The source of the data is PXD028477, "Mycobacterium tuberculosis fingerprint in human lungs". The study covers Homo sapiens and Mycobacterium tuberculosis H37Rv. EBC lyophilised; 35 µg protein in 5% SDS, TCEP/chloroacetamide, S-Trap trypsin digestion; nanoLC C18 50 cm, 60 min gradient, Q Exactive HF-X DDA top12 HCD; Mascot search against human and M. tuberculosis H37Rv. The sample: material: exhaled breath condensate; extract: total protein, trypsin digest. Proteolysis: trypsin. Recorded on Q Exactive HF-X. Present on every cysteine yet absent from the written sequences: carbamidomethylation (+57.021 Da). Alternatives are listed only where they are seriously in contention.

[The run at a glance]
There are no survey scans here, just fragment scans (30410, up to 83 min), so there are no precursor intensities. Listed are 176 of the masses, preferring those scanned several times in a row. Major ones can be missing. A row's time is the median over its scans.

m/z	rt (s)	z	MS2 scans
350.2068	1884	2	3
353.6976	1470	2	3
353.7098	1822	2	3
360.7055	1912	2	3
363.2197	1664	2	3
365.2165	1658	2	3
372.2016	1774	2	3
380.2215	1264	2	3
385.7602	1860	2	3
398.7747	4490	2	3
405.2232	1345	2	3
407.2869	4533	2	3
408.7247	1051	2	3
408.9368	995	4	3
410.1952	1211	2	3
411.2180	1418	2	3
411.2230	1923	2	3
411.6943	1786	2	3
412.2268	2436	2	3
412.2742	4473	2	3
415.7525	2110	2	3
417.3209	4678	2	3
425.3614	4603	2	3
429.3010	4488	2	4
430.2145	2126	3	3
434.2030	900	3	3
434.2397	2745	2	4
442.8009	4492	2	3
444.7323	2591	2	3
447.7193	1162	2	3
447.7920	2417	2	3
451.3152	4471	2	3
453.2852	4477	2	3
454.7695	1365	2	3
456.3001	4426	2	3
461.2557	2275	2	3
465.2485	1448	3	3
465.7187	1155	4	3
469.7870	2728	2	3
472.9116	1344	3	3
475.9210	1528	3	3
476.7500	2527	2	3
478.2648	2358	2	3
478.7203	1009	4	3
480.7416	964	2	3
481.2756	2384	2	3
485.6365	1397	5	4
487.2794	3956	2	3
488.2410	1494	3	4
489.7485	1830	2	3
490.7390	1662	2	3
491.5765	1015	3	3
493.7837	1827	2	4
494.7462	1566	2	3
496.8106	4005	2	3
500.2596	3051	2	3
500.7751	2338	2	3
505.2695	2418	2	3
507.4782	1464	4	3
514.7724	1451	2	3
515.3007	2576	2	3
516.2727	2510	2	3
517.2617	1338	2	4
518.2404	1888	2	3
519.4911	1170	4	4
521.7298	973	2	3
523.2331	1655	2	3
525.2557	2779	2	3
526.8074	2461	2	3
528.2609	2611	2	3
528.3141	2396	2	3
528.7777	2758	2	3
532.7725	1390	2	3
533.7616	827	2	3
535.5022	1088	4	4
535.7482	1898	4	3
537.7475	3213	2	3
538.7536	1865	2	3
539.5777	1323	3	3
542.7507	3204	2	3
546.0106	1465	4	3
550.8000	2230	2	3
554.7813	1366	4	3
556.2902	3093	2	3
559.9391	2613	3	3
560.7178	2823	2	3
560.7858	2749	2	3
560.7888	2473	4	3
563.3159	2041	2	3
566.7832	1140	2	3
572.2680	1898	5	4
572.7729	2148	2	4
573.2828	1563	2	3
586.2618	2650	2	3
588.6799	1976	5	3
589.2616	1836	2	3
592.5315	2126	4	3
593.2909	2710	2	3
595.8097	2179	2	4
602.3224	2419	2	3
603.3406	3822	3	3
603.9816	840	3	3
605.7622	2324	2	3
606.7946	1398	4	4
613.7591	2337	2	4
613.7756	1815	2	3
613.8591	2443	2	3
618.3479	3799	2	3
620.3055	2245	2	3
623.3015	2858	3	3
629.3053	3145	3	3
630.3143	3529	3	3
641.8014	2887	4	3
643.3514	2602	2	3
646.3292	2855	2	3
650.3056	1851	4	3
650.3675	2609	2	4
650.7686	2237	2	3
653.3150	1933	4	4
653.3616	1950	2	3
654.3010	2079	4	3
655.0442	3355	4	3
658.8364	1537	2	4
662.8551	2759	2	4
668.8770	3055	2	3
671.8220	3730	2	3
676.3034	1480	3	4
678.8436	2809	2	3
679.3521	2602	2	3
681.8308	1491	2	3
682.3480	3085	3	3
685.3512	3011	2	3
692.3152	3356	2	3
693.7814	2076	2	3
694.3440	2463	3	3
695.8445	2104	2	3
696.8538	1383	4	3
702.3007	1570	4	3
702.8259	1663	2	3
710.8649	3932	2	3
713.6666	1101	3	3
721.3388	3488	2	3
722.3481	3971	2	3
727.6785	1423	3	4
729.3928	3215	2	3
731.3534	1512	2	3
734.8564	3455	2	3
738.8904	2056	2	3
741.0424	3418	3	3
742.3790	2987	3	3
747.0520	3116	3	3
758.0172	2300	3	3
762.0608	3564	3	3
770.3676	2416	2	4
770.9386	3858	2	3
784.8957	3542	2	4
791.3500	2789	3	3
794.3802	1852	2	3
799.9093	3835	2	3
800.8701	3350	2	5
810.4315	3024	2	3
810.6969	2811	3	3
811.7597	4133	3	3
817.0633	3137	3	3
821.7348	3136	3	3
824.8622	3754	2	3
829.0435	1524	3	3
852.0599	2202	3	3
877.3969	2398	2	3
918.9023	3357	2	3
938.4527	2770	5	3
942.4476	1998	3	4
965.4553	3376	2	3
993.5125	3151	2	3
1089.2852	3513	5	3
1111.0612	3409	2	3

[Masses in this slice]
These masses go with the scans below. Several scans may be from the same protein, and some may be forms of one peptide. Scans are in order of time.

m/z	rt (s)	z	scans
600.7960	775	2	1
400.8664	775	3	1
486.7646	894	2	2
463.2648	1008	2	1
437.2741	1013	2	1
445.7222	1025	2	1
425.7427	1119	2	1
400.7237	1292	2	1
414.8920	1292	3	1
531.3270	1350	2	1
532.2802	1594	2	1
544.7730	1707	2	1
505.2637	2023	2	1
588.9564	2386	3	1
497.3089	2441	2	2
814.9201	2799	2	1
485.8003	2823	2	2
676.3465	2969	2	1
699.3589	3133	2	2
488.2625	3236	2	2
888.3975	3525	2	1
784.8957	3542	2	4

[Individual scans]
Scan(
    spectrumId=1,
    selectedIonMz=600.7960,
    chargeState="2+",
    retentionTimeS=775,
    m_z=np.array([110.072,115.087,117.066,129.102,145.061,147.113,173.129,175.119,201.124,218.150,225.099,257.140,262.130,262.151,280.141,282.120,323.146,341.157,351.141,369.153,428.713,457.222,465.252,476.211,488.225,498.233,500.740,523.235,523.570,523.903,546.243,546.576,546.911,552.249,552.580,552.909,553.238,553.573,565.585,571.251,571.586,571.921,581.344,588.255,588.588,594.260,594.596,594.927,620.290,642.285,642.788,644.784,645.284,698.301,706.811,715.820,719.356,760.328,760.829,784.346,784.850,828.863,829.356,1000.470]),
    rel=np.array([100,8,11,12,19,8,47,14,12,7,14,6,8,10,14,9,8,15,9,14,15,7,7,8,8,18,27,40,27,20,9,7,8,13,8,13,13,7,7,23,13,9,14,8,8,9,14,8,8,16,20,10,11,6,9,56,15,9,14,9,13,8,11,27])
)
Peak identities: 147.113 -> y1 +K; 218.150 -> y2 +A; 620.290 -> y6; 719.356 -> y7 +V; 428.713 -> y8^2 +H; 457.222 -> y9^2 +G; 1000.470 -> y10 +S; 500.740 -> y10^2; 201.124 -> b2 +TV; 129.102 -> y1-18; 173.129 -> a2; 282.120 -> int. SGH; 110.072 -> imm. H
Peptide call: TVSGHVDDATAK
Estimated probability: 0.99

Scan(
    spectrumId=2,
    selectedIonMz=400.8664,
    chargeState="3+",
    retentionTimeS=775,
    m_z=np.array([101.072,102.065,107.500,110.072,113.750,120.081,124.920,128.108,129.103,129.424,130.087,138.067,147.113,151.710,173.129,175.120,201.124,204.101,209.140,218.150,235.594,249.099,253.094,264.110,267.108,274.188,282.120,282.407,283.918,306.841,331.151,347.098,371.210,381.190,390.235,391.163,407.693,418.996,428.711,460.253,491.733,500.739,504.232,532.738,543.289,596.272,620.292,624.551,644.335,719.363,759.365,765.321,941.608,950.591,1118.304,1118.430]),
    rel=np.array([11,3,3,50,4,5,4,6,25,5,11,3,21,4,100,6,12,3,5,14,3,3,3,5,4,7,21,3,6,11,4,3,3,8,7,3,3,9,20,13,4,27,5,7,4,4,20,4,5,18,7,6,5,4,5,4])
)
The same neutral mass as scan 1, in a different charge state and at about the same time. Shared peaks include scan 1's b2, y1, y2, y6, y7, y8^2 and y10^2.
Peak identities: 147.113 -> y1 +K; 218.150 -> y2 +A; 390.235 -> y4 +AT; 620.292 -> y6 +DD; 719.363 -> y7 +V; 428.711 -> y8^2 +H; 500.739 -> y10^2 +SG; 201.124 -> b2 +TV; 129.103 -> y1-18; 130.087 -> y1-17; 491.733 -> y10-18^2; 173.129 -> a2; 264.110 -> int. SGH-18; 282.120 -> int. SGH; 381.190 -> int. VSGH; 110.072 -> imm. H
Peptide call: TVSGHVDDATAK
Estimated probability: 0.99

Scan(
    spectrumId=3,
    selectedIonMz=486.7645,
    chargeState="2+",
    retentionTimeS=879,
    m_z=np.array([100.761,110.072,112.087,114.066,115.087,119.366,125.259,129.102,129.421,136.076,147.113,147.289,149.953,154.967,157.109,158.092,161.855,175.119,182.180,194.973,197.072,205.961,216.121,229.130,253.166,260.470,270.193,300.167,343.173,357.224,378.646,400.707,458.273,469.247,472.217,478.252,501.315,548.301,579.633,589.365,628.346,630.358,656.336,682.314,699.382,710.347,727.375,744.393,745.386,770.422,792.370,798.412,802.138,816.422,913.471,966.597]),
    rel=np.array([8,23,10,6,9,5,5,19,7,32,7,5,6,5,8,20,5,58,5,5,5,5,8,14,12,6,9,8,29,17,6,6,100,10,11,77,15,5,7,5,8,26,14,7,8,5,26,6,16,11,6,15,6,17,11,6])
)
Peak identities: 175.119 -> y1 +R; 501.315 -> y5; 630.358 -> y6 +E; 745.386 -> y7 +D; 816.422 -> y8 +A; 343.173 -> b3 +RAD; 472.217 -> b4 +E; 656.336 -> b6 +LA; 727.375 -> b7 +A; 798.412 -> b8 +A; 157.109 -> y1-18; 158.092 -> y1-17; 229.130 -> y2-17; 300.167 -> y3-17; 710.347 -> b7-17; 628.346 -> a6; 699.382 -> a7; 770.422 -> a8; 478.252 -> p-17^2; 112.087 -> imm. R-17
Peptide call: RADELAAAR
Estimated probability: 0.99

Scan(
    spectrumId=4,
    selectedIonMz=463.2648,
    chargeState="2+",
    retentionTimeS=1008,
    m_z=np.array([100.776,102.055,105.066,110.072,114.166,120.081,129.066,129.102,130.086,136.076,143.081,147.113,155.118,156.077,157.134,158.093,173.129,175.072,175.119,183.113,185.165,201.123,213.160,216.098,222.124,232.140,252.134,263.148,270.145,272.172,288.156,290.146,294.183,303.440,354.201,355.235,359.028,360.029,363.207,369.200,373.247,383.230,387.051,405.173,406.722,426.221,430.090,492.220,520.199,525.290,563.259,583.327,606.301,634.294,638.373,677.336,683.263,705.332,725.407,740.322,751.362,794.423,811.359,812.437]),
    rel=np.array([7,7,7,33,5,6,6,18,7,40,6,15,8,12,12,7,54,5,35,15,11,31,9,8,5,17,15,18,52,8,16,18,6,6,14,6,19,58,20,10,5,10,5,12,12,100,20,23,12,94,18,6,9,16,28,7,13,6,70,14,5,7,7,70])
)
Peak identities: 175.119 -> y1 +R; 232.140 -> y2 +G; 369.200 -> y3 +H; 426.221 -> y4 +G; 525.290 -> y5 +V; 263.148 -> y5^2; 638.373 -> y6 +L; 725.407 -> y7 +S; 363.207 -> y7^2; 812.437 -> y8 +S; 406.722 -> y8^2; 201.123 -> b2 +LS; 288.156 -> b3 +S; 158.093 -> y1-17; 354.201 -> y7-18^2; 794.423 -> y8-18; 183.113 -> b2-18; 270.145 -> b3-18; 383.230 -> b4-18; 173.129 -> a2; 175.072 -> int. SS; 185.165 -> int. LV-28; 213.160 -> int. LV; 110.072 -> imm. H
Peptide call: LSSLVGHGR
Estimated probability: 0.99

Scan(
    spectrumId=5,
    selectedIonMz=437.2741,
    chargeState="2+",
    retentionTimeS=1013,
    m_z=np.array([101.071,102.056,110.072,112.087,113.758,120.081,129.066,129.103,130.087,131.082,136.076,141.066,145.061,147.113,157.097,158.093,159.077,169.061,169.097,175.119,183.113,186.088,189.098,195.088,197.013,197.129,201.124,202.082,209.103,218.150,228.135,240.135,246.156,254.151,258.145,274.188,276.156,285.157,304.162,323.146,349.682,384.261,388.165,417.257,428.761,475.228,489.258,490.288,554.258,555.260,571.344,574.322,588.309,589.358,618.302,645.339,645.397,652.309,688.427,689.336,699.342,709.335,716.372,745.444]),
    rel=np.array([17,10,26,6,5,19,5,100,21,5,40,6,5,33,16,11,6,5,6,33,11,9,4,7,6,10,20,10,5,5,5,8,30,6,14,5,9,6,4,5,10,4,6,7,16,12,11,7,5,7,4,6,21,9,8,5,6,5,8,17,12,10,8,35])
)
Peak identities: 147.113 -> y1 +K; 276.156 -> y2 +E; 490.288 -> y4 +TL; 589.358 -> y5 +V; 688.427 -> y6 +V; 745.444 -> y7 +G; 384.261 -> b4; 129.103 -> y1-18; 130.087 -> y1-17; 258.145 -> y2-18; 571.344 -> y5-18; 169.097 -> b2-17; 428.761 -> p-17^2; 102.056 -> imm. E
Peptide call: KGVVTLEK
Estimated probability: 0.99

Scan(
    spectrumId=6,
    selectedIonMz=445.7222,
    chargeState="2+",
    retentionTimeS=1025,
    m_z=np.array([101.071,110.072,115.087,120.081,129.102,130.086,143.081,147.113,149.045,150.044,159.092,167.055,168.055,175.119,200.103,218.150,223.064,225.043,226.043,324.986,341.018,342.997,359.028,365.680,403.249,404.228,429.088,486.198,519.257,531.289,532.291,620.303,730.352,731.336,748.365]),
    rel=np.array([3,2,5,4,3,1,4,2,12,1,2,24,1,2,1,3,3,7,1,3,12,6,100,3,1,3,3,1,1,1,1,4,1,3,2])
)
Peak identities: 147.113 -> y1 +K; 218.150 -> y2 +A; 404.228 -> y3 +W; 519.257 -> y4 +D; 620.303 -> y5 +T; 748.365 -> y6 +Q; 143.081 -> b2 +AA; 129.102 -> y1-18; 130.086 -> y1-17; 730.352 -> y6-18; 731.336 -> y6-17; 365.680 -> y6-18^2; 115.087 -> a2; 101.071 -> imm. Q; 159.092 -> imm. W
Peptide call: AAQTDWAK
Estimated probability: 0.90

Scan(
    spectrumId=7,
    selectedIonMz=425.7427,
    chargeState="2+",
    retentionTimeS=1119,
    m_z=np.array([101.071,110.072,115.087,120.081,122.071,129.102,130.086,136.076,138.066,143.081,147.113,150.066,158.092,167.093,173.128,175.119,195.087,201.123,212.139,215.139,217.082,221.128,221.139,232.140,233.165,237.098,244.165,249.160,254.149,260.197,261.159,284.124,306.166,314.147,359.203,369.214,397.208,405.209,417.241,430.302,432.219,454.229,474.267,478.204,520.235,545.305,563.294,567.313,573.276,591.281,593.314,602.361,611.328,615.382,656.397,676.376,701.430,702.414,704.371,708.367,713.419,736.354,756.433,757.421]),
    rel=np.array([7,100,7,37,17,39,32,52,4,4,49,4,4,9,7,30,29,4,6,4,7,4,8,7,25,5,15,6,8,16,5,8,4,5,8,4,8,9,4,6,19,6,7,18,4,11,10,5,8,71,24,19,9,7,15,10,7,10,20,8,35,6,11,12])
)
Peak identities: 147.113 -> y1 +K; 260.197 -> y2 +L; 430.302 -> y4 +GL; 656.397 -> y6 +PE; 713.419 -> y7 +G; 195.087 -> b2 +HG; 478.204 -> b5 +PEG; 704.371 -> b7 +LL; 129.102 -> y1-18; 130.086 -> y1-17; 573.276 -> b6-18; 167.093 -> a2; 676.376 -> a7; 284.124 -> int. GPE; 397.208 -> int. PEGL; 110.072 -> imm. H
Peptide call: HGPEGLLK
Estimated probability: 0.99

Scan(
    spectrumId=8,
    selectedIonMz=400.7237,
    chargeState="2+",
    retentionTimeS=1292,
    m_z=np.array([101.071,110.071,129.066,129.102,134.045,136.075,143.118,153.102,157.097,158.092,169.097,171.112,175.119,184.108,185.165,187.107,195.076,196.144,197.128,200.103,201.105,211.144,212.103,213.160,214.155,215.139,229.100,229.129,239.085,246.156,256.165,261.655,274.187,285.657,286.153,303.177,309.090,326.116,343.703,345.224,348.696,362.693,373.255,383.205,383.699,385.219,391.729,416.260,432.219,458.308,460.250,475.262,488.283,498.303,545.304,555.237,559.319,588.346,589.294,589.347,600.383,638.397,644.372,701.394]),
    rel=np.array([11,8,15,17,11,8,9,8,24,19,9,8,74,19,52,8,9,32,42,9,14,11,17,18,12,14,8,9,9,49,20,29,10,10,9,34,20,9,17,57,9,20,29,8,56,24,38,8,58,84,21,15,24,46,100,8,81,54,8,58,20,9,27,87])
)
Peak identities: 175.119 -> y1 +R; 246.156 -> y2 +A; 345.224 -> y3 +V; 458.308 -> y4 +I; 589.347 -> y5 +M; 343.703 -> y6^2 +P; 212.103 -> b2 +NP; 158.092 -> y1-17; 229.129 -> y2-17; 195.076 -> b2-17; 326.116 -> b3-17; 184.108 -> a2
Peptide call: NPMIVAR
Estimated probability: 0.90

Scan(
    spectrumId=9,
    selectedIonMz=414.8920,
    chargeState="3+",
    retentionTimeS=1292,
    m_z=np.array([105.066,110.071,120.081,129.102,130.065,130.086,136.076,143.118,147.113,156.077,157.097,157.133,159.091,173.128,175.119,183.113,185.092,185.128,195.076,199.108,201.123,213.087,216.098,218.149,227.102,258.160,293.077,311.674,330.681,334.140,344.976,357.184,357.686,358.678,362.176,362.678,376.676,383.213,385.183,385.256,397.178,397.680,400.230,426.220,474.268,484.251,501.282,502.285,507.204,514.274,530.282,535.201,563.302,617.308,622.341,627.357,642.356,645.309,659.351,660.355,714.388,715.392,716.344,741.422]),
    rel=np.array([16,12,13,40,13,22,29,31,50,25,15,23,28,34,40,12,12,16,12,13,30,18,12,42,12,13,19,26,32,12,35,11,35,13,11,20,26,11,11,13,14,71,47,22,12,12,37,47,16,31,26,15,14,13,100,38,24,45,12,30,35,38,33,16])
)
Peak identities: 175.119 -> y1 +R; 426.220 -> y4 +GHG; 622.341 -> y6 +PV; 311.674 -> y6^2; 157.097 -> b2 +VG; 129.102 -> a2; 110.071 -> imm. H; 136.076 -> imm. Y
Peptide call: VGSTYIPVGHGR
Estimated probability: 0.90

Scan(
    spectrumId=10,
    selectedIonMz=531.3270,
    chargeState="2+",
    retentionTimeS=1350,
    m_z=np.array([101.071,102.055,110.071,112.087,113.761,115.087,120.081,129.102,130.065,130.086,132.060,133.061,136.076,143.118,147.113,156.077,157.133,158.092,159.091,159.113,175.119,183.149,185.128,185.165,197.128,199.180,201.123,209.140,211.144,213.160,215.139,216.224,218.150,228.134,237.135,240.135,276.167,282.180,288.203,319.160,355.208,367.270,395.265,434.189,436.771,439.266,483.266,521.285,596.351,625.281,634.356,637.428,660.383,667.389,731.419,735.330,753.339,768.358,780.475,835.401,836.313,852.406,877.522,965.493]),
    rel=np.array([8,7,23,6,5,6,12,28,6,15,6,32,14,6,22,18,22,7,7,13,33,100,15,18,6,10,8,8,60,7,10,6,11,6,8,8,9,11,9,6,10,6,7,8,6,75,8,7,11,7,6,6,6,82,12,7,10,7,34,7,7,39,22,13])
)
Peak identities: 147.113 -> y1 +K; 218.150 -> y2 +A; 355.208 -> y3 +H; 483.266 -> y4 +Q; 596.351 -> y5 +I; 667.389 -> y6 +A; 780.475 -> y7 +L; 877.522 -> y8 +P; 439.266 -> y8^2; 185.128 -> b2 +LA; 282.180 -> b3 +P; 395.265 -> b4 +L; 129.102 -> y1-18; 130.086 -> y1-17; 201.123 -> y2-17; 157.133 -> a2; 367.270 -> a4; 660.383 -> int. PLAIQH; 101.071 -> imm. Q; 110.071 -> imm. H
Peptide call: LAPLAIQHAK
Estimated probability: 0.99

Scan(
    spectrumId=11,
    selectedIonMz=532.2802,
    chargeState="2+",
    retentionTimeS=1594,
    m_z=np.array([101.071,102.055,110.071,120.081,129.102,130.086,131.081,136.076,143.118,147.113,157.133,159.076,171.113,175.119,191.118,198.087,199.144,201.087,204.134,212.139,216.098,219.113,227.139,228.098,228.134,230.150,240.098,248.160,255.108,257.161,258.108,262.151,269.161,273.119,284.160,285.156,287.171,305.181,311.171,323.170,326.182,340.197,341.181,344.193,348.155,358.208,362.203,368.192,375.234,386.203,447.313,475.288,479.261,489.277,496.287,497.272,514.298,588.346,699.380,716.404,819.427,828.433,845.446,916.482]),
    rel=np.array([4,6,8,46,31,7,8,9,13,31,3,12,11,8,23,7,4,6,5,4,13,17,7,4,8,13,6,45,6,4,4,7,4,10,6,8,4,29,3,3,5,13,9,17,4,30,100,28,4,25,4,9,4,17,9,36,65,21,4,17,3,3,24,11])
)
Peak identities: 175.119 -> y1 +R; 262.151 -> y2 +S; 375.234 -> y3 +I; 489.277 -> y4 +N; 588.346 -> y5 +V; 716.404 -> y6 +Q; 845.446 -> y7 +E; 916.482 -> y8 +A; 219.113 -> b2 +FA; 348.155 -> b3 +E; 358.208 -> y3-17; 699.380 -> y6-17; 191.118 -> a2; 101.071 -> imm. Q; 102.055 -> imm. E; 120.081 -> imm. F
Peptide call: FAEQVNISR
Estimated probability: 0.99

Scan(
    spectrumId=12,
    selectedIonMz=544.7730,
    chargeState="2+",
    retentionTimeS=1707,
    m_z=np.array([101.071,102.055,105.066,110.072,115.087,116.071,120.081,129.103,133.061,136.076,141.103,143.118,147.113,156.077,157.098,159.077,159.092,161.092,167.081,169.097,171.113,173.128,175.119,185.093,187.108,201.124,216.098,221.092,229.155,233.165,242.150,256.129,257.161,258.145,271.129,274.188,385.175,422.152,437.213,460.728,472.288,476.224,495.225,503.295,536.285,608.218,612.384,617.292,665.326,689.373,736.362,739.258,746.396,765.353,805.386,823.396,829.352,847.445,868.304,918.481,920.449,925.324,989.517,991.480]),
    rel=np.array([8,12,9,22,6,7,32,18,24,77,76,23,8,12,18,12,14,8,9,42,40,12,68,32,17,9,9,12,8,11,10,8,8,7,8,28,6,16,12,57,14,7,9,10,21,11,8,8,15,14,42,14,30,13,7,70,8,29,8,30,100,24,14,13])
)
Peak identities: 175.119 -> y1 +R; 437.213 -> y3 +FD; 536.285 -> y4 +V; 665.326 -> y5 +E; 736.362 -> y6 +A; 823.396 -> y7 +S; 920.449 -> y8 +P; 460.728 -> y8^2; 991.480 -> y9 +A; 169.097 -> b2 +PA; 805.386 -> y7-18; 141.103 -> a2; 157.098 -> int. PS-28; 159.077 -> int. SA; 167.081 -> int. PS-18; 185.093 -> int. PS; 256.129 -> int. APS; 385.175 -> int. PSAE; 102.055 -> imm. E; 120.081 -> imm. F
Peptide call: PAPSAEVFDR
Estimated probability: 0.99
Probable second peptide in the scan: VAATGWQVTR, 2+, precursor 544.80. Ions: 171.113 -> b2; 242.150 -> b3; 503.295 -> y4; 689.373 -> y5; 746.396 -> y6; 847.445 -> y7; 918.481 -> y8; 989.517 -> y9

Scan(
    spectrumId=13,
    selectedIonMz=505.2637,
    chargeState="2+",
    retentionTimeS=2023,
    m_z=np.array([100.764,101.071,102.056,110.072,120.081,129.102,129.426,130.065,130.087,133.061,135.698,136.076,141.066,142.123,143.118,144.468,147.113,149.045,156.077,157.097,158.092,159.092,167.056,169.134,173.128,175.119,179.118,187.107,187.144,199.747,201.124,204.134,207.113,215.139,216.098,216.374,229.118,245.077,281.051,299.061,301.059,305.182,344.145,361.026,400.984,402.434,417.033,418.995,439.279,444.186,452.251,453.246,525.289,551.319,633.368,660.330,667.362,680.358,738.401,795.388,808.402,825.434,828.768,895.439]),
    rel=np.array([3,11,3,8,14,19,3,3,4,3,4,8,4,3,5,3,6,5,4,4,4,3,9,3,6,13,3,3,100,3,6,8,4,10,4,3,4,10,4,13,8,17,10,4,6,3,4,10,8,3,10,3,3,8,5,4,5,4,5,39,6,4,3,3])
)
Peak identities: 147.113 -> y1 +K; 204.134 -> y2 +G; 305.182 -> y3 +T; 452.251 -> y4 +F; 551.319 -> y5 +V; 680.358 -> y6 +E; 795.388 -> y7 +D; 215.139 -> b2 +TI; 129.102 -> y1-18; 130.087 -> y1-17; 187.107 -> y2-17; 187.144 -> a2; 201.124 -> int. ID-28; 229.118 -> int. ID; 245.077 -> int. DE; 344.145 -> int. DEV; 102.056 -> imm. E; 120.081 -> imm. F
Peptide call: TIDEVFTGK
Estimated probability: 0.99

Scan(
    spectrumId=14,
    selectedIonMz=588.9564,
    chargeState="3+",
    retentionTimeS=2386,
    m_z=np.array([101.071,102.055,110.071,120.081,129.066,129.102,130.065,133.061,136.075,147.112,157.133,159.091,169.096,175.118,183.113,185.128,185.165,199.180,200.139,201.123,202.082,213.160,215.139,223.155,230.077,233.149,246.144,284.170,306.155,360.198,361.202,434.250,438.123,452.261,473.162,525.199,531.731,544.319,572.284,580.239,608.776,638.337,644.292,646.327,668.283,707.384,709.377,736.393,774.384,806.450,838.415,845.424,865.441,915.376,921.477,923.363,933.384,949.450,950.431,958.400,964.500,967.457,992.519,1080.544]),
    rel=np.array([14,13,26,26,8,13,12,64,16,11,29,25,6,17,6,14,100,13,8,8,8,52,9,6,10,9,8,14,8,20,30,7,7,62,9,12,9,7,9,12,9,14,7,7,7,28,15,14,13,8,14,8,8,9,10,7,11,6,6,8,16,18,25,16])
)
Peak identities: 147.112 -> y1 +K; 284.170 -> y2 +H; 452.261 -> y4 +PA; 638.337 -> y5 +W; 709.377 -> y6 +A; 838.415 -> y7 +E; 967.457 -> y8 +E; 1080.544 -> y9 +I; 213.160 -> b2 +VL; 129.102 -> y1-18; 434.250 -> y4-18; 949.450 -> y8-18; 950.431 -> y8-17; 668.283 -> b7-17; 185.165 -> a2; 306.155 -> int. PAH; 102.055 -> imm. E; 110.071 -> imm. H; 159.091 -> imm. W
Peptide call: VLNDDGAIEEAWPAHK
Estimated probability: 0.99
Probable second peptide in the scan: AIADVYLANAR, 2+, precursor 588.82. Ions: 175.118 -> y1; 185.128 -> b2; 360.198 -> y3; 544.319 -> y5; 707.384 -> y6; 806.450 -> y7; 921.477 -> y8

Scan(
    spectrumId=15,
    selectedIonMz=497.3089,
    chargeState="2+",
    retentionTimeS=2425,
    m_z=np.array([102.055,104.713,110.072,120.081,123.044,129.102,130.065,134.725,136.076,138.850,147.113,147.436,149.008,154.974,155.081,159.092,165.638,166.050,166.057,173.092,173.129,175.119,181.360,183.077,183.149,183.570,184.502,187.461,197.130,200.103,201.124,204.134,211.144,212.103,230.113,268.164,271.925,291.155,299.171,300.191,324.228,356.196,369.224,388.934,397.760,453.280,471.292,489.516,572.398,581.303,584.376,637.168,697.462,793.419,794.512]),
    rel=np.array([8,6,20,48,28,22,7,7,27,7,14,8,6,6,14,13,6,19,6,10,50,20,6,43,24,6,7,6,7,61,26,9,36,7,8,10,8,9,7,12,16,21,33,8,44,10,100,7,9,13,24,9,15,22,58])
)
Peak identities: 147.113 -> y1 +K; 204.134 -> y2 +G; 471.292 -> y5 +PGI; 584.376 -> y6 +L; 697.462 -> y7 +L; 794.512 -> y8 +P; 397.760 -> y8^2; 200.103 -> b2 +AQ; 129.102 -> y1-18; 300.191 -> y3-17; 453.280 -> y9-17^2; 183.077 -> b2-17; 268.164 -> int. LPG; 324.228 -> int. PLL
Peptide call: AQPLLPGIGK
Estimated probability: 0.99

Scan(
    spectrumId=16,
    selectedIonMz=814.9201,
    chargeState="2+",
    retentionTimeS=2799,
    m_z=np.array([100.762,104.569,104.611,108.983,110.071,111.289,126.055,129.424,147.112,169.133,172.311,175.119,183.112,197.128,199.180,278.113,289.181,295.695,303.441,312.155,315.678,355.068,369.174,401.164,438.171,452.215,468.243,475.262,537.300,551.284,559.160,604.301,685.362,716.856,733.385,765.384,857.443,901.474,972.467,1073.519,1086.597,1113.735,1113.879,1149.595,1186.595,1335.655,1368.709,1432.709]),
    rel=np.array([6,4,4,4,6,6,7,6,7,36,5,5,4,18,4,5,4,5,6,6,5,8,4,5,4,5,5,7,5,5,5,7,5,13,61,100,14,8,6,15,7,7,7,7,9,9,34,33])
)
Peak identities: 175.119 -> y1 +R; 475.262 -> y4 +AQT; 604.301 -> y5 +E; 1149.595 -> y10; 1335.655 -> y12 +GE; 1432.709 -> y13 +P; 716.856 -> y13^2; 765.384 -> y14^2 +P; 197.128 -> b2 +VP; 551.284 -> b6; 901.474 -> y8-64; 1368.709 -> y13-64; 733.385 -> y14-64^2; 169.133 -> a2; 452.215 -> int. PPGEA; 468.243 -> int. PGEAL
Peptide call: VPPGEALM(ox)TLEAQTR
Estimated probability: 0.99

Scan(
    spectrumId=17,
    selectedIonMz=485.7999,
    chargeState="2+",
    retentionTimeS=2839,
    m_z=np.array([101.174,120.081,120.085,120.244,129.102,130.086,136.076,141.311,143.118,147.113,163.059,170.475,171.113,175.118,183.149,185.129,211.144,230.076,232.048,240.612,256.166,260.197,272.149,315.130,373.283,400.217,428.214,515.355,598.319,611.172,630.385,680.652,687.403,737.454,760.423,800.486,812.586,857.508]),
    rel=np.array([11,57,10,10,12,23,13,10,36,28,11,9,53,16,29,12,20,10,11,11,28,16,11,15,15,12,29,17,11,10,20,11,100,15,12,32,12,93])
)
Peak identities: 147.113 -> y1 +K; 260.197 -> y2 +I; 373.283 -> y3 +L; 515.355 -> y5 +AA; 630.385 -> y6 +D; 687.403 -> y7 +G; 800.486 -> y8 +L; 857.508 -> y9 +G; 171.113 -> b2 +LG; 598.319 -> b7; 129.102 -> y1-18; 130.086 -> y1-17; 143.118 -> a2; 185.129 -> int. AL; 256.166 -> int. AAL; 315.130 -> int. GDAA
Peptide call: LGLGDAALIK
Estimated probability: 0.99

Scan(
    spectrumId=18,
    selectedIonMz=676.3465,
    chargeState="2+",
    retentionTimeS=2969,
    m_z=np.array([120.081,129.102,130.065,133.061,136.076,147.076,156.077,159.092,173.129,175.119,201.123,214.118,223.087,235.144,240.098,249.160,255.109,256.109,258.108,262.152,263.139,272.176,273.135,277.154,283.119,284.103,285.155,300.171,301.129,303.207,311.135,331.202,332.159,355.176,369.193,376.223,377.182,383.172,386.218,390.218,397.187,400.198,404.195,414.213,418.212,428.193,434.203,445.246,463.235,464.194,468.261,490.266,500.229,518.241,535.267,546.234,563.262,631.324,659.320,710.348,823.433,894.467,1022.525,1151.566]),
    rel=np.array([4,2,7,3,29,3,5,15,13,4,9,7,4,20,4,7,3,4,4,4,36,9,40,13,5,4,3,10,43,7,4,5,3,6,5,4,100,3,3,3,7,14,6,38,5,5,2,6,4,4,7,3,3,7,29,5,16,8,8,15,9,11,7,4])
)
Peak identities: 175.119 -> y1 +R; 262.152 -> y2 +S; 710.348 -> y6; 823.433 -> y7 +L; 894.467 -> y8 +A; 1022.525 -> y9 +Q; 1151.566 -> y10 +E; 201.123 -> b2 +SL; 173.129 -> a2; 120.081 -> imm. F
Peptide call: SLEQALFTAESR
Estimated probability: 0.90

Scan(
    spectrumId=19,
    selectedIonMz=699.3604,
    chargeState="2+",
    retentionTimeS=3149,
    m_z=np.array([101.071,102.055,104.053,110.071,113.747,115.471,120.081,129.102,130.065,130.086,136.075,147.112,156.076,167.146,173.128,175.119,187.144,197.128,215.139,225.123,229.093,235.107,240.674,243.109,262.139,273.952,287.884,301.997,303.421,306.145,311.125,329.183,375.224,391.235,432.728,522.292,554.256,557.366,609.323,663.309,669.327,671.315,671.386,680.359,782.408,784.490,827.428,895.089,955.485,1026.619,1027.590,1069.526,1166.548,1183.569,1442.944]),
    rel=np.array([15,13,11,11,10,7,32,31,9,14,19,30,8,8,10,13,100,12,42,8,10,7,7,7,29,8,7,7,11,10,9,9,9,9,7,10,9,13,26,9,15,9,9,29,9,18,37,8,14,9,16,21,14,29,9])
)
Peak identities: 147.112 -> y1 +K; 262.139 -> y2 +D; 375.224 -> y3 +I; 522.292 -> y4 +F; 609.323 -> y5 +S; 680.359 -> y6 +A; 827.428 -> y7 +F; 955.485 -> y8 +Q; 1069.526 -> y9 +N; 1183.569 -> y10 +N; 215.139 -> b2 +TL; 329.183 -> b3 +N; 129.102 -> y1-18; 130.086 -> y1-17; 1166.548 -> y10-17; 197.128 -> b2-18; 554.256 -> b5-17; 187.144 -> a2; 229.093 -> int. NN; 235.107 -> int. SF; 243.109 -> int. NQ; 306.145 -> int. FAS; 101.071 -> imm. Q; 120.081 -> imm. F
Peptide call: TLNNQFASFIDK
Estimated probability: 0.99

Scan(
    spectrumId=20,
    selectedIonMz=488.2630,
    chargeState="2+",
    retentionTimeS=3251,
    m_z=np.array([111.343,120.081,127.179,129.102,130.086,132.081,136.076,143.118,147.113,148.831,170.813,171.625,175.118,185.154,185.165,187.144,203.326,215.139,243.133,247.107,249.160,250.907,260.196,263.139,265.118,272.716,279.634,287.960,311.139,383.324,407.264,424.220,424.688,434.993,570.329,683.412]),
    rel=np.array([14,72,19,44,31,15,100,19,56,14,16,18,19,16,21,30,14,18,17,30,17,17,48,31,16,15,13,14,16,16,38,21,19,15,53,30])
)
Peak identities: 147.113 -> y1 +K; 260.196 -> y2 +L; 407.264 -> y3 +F; 570.329 -> y4 +Y; 683.412 -> y5 +L; 129.102 -> y1-18; 130.086 -> y1-17; 265.118 -> a2; 311.139 -> int. YF; 424.220 -> int. LYF; 120.081 -> imm. F; 136.076 -> imm. Y
Peptide call: EYLYFLK
Estimated probability: 0.90

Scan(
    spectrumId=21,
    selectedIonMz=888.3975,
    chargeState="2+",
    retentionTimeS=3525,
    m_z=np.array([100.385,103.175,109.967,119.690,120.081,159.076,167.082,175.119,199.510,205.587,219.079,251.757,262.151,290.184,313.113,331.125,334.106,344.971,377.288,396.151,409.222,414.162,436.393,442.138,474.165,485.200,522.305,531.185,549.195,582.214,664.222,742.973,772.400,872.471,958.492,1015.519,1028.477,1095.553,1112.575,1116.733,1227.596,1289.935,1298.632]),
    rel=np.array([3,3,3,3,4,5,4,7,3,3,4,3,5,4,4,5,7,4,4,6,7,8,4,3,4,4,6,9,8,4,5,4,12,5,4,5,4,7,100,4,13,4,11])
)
Peak identities: 175.119 -> y1 +R; 262.151 -> y2 +S; 409.222 -> y3 +F; 522.305 -> y4 +L; 772.400 -> y6 +SY; 958.492 -> y8 +SV; 1015.519 -> y9 +G; 1112.575 -> y10 +P; 1227.596 -> y11 +D; 1298.632 -> y12 +A; 331.125 -> b4; 549.195 -> b6 +M(ox)A; 664.222 -> b7 +D; 1095.553 -> y10-17; 313.113 -> b4-18; 414.162 -> b5-64; 485.200 -> b6-64; 531.185 -> b6-18; 159.076 -> int. GT; 219.079 -> int. M(ox)A; 334.106 -> int. M(ox)AD; 120.081 -> imm. F
Peptide call: N(deam)GGTM(ox)ADPGSVSYLFSR
Estimated probability: 0.95

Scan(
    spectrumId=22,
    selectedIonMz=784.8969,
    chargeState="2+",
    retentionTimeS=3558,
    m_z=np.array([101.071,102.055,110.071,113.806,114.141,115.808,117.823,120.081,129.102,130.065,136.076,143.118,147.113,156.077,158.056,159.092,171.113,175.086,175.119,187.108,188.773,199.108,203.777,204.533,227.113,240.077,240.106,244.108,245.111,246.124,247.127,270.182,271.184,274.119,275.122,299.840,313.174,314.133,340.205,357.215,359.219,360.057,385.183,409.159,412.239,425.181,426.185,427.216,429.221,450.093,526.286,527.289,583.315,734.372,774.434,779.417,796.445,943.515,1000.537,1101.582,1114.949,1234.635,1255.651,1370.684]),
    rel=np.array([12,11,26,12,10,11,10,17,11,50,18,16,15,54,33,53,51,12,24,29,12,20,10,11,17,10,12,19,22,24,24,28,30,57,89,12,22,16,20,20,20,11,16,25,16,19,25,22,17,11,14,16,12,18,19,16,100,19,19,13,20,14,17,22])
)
Peak identities: 175.119 -> y1 +R; 796.445 -> y7; 943.515 -> y8 +F; 1000.537 -> y9 +G; 1101.582 -> y10 +T; 1255.651 -> y12 +GP; 1370.684 -> y13 +D; 734.372 -> y14^2 +P; 199.108 -> b2 +TP; 314.133 -> b3 +D; 779.417 -> y7-17; 171.113 -> a2; 120.081 -> imm. F; 159.092 -> imm. W
Peptide call: TPDGPTGFPPGLWAR
Estimated probability: 0.99

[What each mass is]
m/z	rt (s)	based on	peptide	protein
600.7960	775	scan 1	TVSGHVDDATAK	gabD2
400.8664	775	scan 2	TVSGHVDDATAK	gabD2
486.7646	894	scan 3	RADELAAAR	Rv2345
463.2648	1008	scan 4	LSSLVGHGR	echA6
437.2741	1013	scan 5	KGVVTLEK	Rv2603c
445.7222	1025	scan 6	AAQTDWAK	gabD2
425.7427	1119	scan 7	HGPEGLLK	gabD2
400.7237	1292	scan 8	NPMIVAR	gabD2
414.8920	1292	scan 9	VGSTYIPVGHGR	lipJ
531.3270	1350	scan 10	LAPLAIQHAK	echA6
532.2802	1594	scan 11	FAEQVNISR	Probable conserved transmembrane protein (O07424)
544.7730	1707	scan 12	PAPSAEVFDR	gabD2
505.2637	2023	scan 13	TIDEVFTGK	gabD2
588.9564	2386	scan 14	VLNDDGAIEEAWPAHK	echA6
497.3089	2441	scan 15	AQPLLPGIGK	gabD2
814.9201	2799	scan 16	VPPGEALM(ox)TLEAQTR	nadC
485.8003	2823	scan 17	LGLGDAALIK	nadC
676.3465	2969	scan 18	SLEQALFTAESR	Rv2345
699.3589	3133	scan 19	TLNNQFASFIDK	KRT78 (or a close relative)
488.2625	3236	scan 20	EYLYFLK	KRT78 (or a close relative)
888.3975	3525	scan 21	N(deam)GGTM(ox)ADPGSVSYLFSR	Rv2603c
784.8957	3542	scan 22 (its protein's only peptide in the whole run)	TPDGPTGFPPGLWAR	Secreted protein (I6X7P2) (rests on one peptide)

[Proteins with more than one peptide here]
- Scans 1, 2, 6, 7, 8, 12, 13 and 15: 7 peptides of Putative succinate-semialdehyde dehydrogenase [NADP(+)] 2 (gabD2, P9WNX7). These scans cover residues 2-11, 28-36, 58-65, 131-140, 259-265, 338-349 and 467-474 of its 518 residues.
- Scans 3 and 18: 2 peptides of UPF0603 protein Rv2345 (Rv2345, P9WFJ5). These scans cover residues 190-198 and 517-528 of its 660 residues.
- Scans 4, 10 and 14: 3 peptides of Probable enoyl-CoA hydratase EchA6 (echA6, P9WNP1). These scans cover residues 138-146, 187-196 and 198-213 of its 243 residues.
- Scans 5 and 21: 2 peptides of Probable transcriptional regulatory protein Rv2603c (Rv2603c, P9WGA5). These scans cover residues 121-145 of its 251 residues.
- Scans 16 and 17: 2 peptides of Nicotinate-nucleotide pyrophosphorylase [carboxylating] (nadC, P9WJJ7). These scans cover residues 84-98 and 163-172 of its 285 residues.
- Scans 19 and 20: 2 peptides of Keratin, type II cytoskeletal 78 (KRT78, Q8N1N4, Homo sapiens). These scans cover residues 117-128 and 241-247 of its 520 residues.